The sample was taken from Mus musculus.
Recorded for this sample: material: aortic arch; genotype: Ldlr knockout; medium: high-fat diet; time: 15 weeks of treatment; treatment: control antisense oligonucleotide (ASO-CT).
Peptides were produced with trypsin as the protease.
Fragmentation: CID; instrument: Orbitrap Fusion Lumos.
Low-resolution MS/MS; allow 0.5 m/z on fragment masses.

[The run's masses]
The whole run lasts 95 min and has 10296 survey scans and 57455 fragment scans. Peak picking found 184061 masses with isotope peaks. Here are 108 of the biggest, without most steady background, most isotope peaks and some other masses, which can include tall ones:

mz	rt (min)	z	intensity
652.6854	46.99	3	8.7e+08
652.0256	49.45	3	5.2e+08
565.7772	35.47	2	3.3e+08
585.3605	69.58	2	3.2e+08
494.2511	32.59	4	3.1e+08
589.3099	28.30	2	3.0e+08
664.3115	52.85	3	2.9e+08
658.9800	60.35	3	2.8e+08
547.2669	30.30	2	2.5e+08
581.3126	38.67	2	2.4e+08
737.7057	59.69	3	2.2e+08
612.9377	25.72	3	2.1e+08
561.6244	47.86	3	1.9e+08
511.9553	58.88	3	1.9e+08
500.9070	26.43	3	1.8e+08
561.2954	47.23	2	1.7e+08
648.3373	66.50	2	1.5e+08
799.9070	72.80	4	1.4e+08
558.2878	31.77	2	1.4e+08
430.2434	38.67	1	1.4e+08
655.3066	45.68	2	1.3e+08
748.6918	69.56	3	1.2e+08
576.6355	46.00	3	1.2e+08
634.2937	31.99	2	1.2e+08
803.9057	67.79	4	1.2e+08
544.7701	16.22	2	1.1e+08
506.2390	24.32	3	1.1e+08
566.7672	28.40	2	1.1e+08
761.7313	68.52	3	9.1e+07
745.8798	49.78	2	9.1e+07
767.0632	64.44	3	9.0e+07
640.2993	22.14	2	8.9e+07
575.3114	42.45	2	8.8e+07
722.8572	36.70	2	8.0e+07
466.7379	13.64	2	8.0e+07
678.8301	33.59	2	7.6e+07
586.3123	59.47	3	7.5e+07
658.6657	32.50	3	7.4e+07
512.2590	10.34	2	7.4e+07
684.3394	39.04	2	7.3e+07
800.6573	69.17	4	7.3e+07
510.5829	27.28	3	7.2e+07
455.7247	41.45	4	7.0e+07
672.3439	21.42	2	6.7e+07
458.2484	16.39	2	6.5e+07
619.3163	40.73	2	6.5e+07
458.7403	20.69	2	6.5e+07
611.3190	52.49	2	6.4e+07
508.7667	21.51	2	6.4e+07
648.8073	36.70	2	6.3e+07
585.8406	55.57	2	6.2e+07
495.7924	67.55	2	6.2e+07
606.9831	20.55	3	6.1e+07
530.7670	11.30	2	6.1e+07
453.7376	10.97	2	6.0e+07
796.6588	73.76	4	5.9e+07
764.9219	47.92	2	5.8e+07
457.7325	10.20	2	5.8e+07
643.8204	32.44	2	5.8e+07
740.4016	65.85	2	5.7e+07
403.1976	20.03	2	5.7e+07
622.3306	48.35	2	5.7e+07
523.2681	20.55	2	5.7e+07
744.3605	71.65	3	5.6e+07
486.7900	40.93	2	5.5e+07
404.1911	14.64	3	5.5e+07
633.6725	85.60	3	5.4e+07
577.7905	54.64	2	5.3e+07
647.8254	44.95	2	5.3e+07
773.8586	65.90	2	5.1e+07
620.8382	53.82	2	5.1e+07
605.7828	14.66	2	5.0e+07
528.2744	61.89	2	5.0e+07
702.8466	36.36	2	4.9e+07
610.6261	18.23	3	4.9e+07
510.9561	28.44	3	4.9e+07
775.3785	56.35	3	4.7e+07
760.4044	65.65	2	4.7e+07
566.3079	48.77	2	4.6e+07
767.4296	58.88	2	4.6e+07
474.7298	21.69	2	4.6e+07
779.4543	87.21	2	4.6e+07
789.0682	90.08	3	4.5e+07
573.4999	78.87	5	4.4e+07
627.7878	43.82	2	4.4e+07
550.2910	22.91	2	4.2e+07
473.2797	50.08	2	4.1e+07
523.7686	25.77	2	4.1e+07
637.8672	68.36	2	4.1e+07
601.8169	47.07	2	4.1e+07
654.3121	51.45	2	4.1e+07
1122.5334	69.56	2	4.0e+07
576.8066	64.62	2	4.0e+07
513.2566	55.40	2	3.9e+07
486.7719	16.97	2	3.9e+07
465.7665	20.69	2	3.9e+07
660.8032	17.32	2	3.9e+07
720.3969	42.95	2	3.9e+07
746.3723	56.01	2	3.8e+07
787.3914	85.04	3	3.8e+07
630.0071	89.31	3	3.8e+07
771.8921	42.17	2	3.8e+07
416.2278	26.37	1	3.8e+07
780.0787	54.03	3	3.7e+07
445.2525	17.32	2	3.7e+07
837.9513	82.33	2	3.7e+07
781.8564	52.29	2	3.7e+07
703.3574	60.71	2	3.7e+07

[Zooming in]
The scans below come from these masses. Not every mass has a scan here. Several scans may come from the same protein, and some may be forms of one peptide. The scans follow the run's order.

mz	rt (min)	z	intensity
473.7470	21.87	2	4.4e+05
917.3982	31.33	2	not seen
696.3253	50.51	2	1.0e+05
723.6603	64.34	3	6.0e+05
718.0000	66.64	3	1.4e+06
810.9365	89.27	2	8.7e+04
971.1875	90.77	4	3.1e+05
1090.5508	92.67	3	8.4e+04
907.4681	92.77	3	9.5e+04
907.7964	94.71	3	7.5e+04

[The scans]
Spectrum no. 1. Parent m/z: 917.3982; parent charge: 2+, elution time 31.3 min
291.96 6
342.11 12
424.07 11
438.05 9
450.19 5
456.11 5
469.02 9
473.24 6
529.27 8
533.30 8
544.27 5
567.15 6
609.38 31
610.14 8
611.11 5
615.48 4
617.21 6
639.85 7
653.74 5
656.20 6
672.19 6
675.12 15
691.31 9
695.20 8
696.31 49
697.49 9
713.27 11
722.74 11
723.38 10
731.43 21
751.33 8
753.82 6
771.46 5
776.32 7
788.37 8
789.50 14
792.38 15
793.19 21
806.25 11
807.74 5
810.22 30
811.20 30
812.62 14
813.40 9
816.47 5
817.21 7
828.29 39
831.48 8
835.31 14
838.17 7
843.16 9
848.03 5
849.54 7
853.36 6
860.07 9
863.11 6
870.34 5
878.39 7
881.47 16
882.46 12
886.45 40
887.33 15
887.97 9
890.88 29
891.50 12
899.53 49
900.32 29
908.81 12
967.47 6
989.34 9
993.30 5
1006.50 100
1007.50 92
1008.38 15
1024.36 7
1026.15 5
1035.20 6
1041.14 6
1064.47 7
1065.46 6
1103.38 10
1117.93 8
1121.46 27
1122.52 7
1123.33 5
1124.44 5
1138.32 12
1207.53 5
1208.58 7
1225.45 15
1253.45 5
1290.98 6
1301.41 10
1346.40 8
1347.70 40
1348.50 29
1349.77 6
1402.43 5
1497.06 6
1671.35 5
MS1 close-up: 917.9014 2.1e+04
Leading candidate: EQDNPEDPVNSPYSSR
Certainty: very high
Protein: Glucose-6-phosphate exchanger SLC37A2 (Slc37a2, Q9WU81)
Explained peaks: y9 = 1006.50; y6 = 696.31; y12 = 1347.70; b7 = 828.29; y5 = 609.38; y7 or b7-H2O = 810.22; y10 or b10-NH3 = 1121.46; y13^2+ = 731.43; y7-H2O = 792.38; b11 = 1225.45; y8-H2O = 891.50; b10 = 1138.32; b6 = 713.27; y6 13C = 697.49; b4-H2O = 469.02; b6-H2O = 695.20; b9 = 1024.36; b11-NH3 = 1208.58; b5-NH3 = 567.15; b11-H2O = 1207.53

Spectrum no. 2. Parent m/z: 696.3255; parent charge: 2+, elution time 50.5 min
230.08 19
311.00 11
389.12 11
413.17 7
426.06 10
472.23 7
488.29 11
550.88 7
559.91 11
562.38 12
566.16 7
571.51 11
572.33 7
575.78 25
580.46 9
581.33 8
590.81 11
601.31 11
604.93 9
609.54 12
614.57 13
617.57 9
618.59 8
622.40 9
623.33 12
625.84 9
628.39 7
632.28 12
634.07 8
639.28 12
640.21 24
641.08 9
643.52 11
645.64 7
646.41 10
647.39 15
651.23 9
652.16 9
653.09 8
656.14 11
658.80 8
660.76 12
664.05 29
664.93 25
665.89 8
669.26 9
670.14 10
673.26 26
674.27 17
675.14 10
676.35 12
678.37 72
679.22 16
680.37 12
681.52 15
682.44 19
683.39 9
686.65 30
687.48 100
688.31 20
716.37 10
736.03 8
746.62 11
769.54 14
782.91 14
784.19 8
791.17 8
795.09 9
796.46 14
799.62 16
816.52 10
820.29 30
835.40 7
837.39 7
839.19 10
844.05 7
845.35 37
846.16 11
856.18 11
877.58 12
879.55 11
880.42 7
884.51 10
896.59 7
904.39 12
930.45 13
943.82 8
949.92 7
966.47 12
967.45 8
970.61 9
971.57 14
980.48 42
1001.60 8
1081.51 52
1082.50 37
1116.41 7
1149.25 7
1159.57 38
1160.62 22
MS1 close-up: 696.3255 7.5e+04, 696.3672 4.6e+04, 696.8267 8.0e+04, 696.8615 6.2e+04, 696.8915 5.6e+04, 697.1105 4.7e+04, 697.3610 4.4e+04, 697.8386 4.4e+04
Leading candidate: YM(ox)DSYDIVLEK
Certainty: very high
Protein: 7-methylguanosine phosphate-specific 5'-nucleotidase (Nt5c3b, Q3UFY7)
Explained peaks: p-H2O^2+ = 687.48; y9 = 1081.51; y9 13C = 1082.50; b7 = 904.39; y8 = 966.47; b5 = 676.35; y3 = 389.12; y5 = 601.31; y7 = 879.55; y4 = 488.29; b2 = 311.00; y6 = 716.37; b3 = 426.06; y8 13C = 967.45; b6 = 791.17; y7 13C = 880.42; b9 = 1116.41

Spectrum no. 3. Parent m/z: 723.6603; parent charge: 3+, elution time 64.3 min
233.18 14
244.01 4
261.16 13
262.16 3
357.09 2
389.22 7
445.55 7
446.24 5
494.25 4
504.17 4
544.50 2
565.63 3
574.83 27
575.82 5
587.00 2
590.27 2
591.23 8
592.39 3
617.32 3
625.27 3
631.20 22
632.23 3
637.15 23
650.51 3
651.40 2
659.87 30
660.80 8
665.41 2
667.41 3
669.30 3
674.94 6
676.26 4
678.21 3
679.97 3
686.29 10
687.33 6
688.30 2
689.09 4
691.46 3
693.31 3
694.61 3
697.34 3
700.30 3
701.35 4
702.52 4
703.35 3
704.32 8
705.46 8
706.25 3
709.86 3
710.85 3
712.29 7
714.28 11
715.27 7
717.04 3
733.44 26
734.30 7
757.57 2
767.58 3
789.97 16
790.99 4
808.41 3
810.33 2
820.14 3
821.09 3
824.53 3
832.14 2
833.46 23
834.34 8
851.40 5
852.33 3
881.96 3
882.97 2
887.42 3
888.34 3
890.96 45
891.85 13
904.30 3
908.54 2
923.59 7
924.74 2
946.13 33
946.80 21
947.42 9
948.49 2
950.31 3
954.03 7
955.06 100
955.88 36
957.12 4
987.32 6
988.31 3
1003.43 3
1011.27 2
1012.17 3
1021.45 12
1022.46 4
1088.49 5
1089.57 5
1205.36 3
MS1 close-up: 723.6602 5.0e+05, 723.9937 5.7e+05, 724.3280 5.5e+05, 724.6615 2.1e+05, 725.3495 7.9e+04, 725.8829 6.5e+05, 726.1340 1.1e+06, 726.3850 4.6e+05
Leading candidate: FIQDSIFGLC(cam)PHM(ox)TEDN(deam)K
Certainty: moderate
Next best: FIQDSIFGLC(cam)P(ox)HMTEDN(deam)K, very low
Positional isomers that this scan does not fully resolve.
Protein: Protein disulfide-isomerase A3 (Pdia3, P27773)
Explained peaks for the leading candidate: y16^2+ = 955.06; y15^2+ = 890.96; y16-H2O^2+ or b16-NH3^2+ = 946.13; y11^2+ = 659.87; y9^2+ = 574.83; y12^2+ = 733.44; y16^3+ = 637.15; y14^2+ or b7-H2O = 833.46; y13^2+ = 789.97; a2 = 233.18; b2 = 261.16; b9 = 1021.45; b6-H2O = 686.29; b6 = 704.32; b3 = 389.22; b7 = 851.40; b9 13C = 1022.46; b4 = 504.17; b7 13C = 852.33

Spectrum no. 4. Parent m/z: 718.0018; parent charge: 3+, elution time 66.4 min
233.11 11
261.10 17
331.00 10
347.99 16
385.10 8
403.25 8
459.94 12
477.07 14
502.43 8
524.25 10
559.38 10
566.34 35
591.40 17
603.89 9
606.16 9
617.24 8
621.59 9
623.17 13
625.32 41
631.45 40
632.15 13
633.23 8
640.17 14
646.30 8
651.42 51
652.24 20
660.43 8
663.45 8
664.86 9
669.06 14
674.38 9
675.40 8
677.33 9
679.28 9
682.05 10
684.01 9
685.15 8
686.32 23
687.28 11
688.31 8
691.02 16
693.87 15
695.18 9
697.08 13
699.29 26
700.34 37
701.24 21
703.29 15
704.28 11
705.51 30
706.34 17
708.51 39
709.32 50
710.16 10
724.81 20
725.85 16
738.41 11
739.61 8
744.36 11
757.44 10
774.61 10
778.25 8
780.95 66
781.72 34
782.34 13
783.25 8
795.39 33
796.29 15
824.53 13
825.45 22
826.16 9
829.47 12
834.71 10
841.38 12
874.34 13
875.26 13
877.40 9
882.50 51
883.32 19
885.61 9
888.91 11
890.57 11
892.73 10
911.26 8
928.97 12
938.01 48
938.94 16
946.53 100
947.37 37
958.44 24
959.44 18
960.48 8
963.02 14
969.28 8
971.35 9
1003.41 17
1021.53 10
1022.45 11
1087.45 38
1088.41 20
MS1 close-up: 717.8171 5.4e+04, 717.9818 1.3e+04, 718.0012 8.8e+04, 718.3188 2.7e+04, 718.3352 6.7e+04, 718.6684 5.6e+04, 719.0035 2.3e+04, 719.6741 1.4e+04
Leading candidate: FIQDSIFGLC(cam)PHMTEDNK
Certainty: very high
Protein: Protein disulfide-isomerase A3 (Pdia3, P27773)
Explained peaks: y16^2+ or b16^2+ = 946.53; y15^2+ = 882.50; y11^2+ = 651.42; b12^2+ = 708.51; y9^2+ = 566.34; b6-H2O = 686.32; y12^2+ = 724.81; y2 or b2 = 261.10; b10^2+ or b5 = 591.40; b14^2+ = 824.53; y7 = 874.34; a2 = 233.11; b6-H2O 13C = 687.28; b15^2+ = 888.91; b9 = 1021.53; y5 = 606.16; y8 = 971.35; b9-H2O^2+ = 502.43

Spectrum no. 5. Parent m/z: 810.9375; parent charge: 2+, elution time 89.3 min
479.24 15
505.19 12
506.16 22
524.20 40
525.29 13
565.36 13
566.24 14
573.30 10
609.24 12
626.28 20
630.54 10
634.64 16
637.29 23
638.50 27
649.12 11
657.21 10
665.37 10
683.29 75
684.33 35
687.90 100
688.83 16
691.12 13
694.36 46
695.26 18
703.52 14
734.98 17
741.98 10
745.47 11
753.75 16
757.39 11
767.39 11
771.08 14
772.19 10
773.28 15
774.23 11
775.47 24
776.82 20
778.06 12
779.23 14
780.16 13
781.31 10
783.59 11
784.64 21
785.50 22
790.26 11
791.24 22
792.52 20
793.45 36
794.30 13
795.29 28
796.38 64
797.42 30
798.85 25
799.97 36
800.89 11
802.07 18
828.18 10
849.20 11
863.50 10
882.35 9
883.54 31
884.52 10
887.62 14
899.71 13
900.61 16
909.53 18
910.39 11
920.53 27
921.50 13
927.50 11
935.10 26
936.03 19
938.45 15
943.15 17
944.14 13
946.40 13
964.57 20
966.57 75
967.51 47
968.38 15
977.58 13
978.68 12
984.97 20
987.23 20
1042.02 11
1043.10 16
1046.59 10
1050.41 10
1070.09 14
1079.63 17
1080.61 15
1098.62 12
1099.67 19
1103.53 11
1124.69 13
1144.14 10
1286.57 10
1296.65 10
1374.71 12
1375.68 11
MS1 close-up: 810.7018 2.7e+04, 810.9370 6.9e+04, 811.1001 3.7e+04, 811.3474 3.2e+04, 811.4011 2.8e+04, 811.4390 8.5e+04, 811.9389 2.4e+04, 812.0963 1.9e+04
Leading candidate: EPVTDIGLLGFFQGK
Certainty: very high
Protein: Isochorismatase domain-containing protein 2B (Isoc2b, Q9DCC7)
Explained peaks: y9 = 966.57; y6 = 683.29; y7 = 796.38; y9 13C = 967.51; b7-H2O = 694.36; b5-H2O = 524.20; y6 13C = 684.33; y7 13C = 797.42; b9-H2O = 920.53; b6-H2O = 637.29; y5 = 626.28; y8 = 909.53; p-H2O^2+ = 802.07; b7-H2O 13C = 695.26; y10 = 1079.63; b9 = 938.45; y4 = 479.24; b10-H2O = 977.58; b9-H2O 13C = 921.50; b5-H2O 13C = 525.29; y8 13C = 910.39

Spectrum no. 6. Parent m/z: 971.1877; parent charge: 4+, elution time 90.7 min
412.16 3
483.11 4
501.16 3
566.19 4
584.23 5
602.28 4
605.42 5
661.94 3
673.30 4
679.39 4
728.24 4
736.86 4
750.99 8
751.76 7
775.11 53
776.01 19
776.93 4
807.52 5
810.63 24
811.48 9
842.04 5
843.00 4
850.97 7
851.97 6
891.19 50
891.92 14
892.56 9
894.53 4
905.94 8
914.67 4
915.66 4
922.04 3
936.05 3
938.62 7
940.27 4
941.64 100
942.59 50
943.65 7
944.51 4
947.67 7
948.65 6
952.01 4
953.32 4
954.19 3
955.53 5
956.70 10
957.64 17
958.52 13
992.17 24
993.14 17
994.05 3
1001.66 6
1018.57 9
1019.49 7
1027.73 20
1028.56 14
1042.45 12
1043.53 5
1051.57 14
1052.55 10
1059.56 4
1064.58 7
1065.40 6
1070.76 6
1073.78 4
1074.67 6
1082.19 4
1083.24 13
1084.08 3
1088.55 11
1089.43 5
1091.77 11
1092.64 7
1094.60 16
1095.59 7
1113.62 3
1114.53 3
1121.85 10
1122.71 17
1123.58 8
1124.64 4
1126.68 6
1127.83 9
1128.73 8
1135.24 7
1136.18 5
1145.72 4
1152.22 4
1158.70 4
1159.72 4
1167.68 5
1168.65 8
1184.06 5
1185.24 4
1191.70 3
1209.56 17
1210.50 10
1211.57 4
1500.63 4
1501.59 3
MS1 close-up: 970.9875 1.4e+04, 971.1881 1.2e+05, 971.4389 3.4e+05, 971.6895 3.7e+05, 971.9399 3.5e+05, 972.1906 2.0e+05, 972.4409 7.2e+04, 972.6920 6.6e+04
Leading candidate: unassigned

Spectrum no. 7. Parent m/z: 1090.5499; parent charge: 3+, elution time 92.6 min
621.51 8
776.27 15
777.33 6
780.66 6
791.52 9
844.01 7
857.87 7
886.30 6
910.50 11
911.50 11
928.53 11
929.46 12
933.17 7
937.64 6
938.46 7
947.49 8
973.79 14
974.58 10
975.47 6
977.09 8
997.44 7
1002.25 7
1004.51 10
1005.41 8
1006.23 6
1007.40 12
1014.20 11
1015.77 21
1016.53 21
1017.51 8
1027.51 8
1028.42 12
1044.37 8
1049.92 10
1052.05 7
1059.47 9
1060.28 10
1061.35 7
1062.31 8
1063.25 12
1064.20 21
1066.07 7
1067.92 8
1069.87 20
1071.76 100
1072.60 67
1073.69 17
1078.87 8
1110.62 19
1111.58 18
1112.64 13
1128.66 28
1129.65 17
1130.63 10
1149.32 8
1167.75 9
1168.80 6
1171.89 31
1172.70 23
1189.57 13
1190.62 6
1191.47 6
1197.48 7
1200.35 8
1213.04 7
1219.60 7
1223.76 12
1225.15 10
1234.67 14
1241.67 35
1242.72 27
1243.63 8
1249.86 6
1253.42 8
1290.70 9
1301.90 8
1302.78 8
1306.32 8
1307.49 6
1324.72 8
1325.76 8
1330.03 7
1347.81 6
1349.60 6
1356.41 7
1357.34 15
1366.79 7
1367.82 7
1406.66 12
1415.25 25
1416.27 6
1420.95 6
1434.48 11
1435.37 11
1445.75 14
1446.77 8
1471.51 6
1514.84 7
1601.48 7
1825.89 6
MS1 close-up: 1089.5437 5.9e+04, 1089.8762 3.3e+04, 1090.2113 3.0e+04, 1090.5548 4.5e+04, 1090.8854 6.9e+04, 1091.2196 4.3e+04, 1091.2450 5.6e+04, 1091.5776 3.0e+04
Leading candidate: QLSLPEFISLPVGTVENQQGQDIDDNWVK
Certainty: high
Protein: 45 kDa calcium-binding protein (Sdf4, Q61112)
Explained peaks: y19^2+ = 1071.76; y21^2+ = 1171.89; b10 = 1128.66; b9 = 1015.77; b20^2+ = 1069.87; b10-H2O = 1110.62; b10 13C = 1129.65; y6 = 776.27; y24-H2O^2+ = 1357.34; y17^2+ = 973.79; y12 = 1445.75; y10 = 1189.57; b8 = 928.53; y18-H2O^2+ = 1014.20; b8-H2O = 910.50; y8 = 1004.51; b15^2+ = 791.52; y12 13C = 1446.77; y23^2+ = 1301.90; b18^2+ = 977.09; y8 13C = 1005.41; b12 13C = 1325.76; b12 = 1324.72; y27^2+ = 1514.84; y10 13C = 1190.62; y6 13C = 777.33; y26^2+ = 1471.51

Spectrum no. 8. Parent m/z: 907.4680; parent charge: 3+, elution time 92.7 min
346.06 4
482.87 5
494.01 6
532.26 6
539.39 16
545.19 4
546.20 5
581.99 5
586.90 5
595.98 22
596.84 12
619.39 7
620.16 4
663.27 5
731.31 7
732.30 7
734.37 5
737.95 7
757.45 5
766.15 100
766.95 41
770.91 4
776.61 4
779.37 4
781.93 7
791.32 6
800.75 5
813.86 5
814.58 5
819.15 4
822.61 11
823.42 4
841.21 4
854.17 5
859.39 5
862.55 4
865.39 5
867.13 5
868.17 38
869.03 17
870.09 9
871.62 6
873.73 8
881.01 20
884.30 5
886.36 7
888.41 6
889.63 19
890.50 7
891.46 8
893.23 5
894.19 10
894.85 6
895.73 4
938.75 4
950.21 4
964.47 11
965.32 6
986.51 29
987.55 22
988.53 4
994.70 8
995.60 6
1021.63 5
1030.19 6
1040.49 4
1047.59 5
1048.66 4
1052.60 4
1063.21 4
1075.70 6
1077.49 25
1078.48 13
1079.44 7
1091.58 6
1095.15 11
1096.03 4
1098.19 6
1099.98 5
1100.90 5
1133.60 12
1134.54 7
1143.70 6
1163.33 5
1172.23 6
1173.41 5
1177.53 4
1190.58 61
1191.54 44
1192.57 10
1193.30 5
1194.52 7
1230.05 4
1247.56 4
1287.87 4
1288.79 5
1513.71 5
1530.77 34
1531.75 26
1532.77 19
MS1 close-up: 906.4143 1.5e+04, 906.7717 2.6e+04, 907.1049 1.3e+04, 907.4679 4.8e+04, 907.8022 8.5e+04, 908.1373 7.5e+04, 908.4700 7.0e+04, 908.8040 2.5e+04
Leading candidate: HEPVGVC(cam)GQIIPWNFPLLMQAWK
Certainty: very high
Protein: Aldehyde dehydrogenase, mitochondrial (Aldh2, P47738)
Explained peaks: y12^2+ = 766.15; b11 = 1190.58; b11 13C = 1191.54; b15^2+ = 868.17; y12 = 1530.77; y8 = 986.51; y12 13C = 1531.75; b10 = 1077.49; b11^2+ = 595.98; y8 13C = 987.55; y7 = 889.63; b10^2+ = 539.39; b10 13C = 1078.48; y9 = 1133.60; y13^2+ = 822.61; b19^2+ = 1095.15; y9 13C = 1134.54; y7 13C = 890.50; b6 = 619.39; y4 = 532.26; y5 = 663.27; b7 = 779.37; y10 = 1247.56

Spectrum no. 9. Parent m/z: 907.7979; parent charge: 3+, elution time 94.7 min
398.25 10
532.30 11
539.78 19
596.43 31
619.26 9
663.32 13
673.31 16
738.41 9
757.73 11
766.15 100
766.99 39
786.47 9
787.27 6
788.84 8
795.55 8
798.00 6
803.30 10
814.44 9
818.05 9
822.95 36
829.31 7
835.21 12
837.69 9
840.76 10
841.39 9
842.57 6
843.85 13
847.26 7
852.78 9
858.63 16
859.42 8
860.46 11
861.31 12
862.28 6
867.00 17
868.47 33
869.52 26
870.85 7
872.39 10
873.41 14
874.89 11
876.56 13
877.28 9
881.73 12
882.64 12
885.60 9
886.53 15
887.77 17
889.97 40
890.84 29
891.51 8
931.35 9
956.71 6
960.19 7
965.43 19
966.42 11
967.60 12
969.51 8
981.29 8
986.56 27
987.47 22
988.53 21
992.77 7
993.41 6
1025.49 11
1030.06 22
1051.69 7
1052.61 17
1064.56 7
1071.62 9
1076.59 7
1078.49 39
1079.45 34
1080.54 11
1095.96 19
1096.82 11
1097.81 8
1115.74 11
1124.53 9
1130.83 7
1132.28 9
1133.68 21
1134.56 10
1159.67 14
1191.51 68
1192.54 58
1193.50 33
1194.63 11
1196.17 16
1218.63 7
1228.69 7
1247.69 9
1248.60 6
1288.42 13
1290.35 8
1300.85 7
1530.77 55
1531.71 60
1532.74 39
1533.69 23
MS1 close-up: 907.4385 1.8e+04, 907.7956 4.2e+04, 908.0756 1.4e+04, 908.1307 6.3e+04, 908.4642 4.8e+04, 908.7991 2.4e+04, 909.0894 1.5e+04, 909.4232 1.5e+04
Against scan 8, the neutral mass is about 0.99 Da heavier. Recurring here: scan 8's b15^2+, y4, y5, y8, y9, y10, y12 and y12^2+.
Leading candidate: HEPVGVC(cam)GQ(deam)IIPWNFPLLMQAWK
Certainty: high
Protein: Aldehyde dehydrogenase, mitochondrial (Aldh2, P47738)
Explained peaks: y12^2+ = 766.15; b11 = 1191.51; y12 13C = 1531.71; b11 13C = 1192.54; y12 = 1530.77; b10 = 1078.49; b15^2+ = 868.47; b11^2+ = 596.43; y8 = 986.56; b18^2+ = 1030.06; y9 = 1133.68; b10^2+ = 539.78; b9 = 965.43; b20^2+ = 1159.67; b22^2+ = 1288.42; y5 = 663.32; b9 13C = 966.42; y4 = 532.30; y9 13C = 1134.56; b6 = 619.26; y10 = 1247.69; y8-NH3 = 969.51; y10 13C = 1248.60

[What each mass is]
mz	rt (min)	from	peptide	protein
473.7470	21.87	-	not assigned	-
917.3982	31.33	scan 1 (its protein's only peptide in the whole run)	EQDNPEDPVNSPYSSR	Slc37a2 (rests on one peptide)
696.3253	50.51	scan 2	YM(ox)DSYDIVLEK	Nt5c3b
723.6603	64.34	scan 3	FIQDSIFGLC(cam)PHM(ox)TEDN(deam)K (site uncertain)	Pdia3
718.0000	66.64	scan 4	FIQDSIFGLC(cam)PHMTEDNK	Pdia3
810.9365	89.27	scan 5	EPVTDIGLLGFFQGK	Isoc2b
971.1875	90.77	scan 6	not assigned	-
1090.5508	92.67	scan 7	QLSLPEFISLPVGTVENQQGQDIDDNWVK	Sdf4
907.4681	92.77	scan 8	HEPVGVC(cam)GQIIPWNFPLLMQAWK	Aldh2
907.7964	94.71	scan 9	HEPVGVC(cam)GQ(deam)IIPWNFPLLMQAWK	Aldh2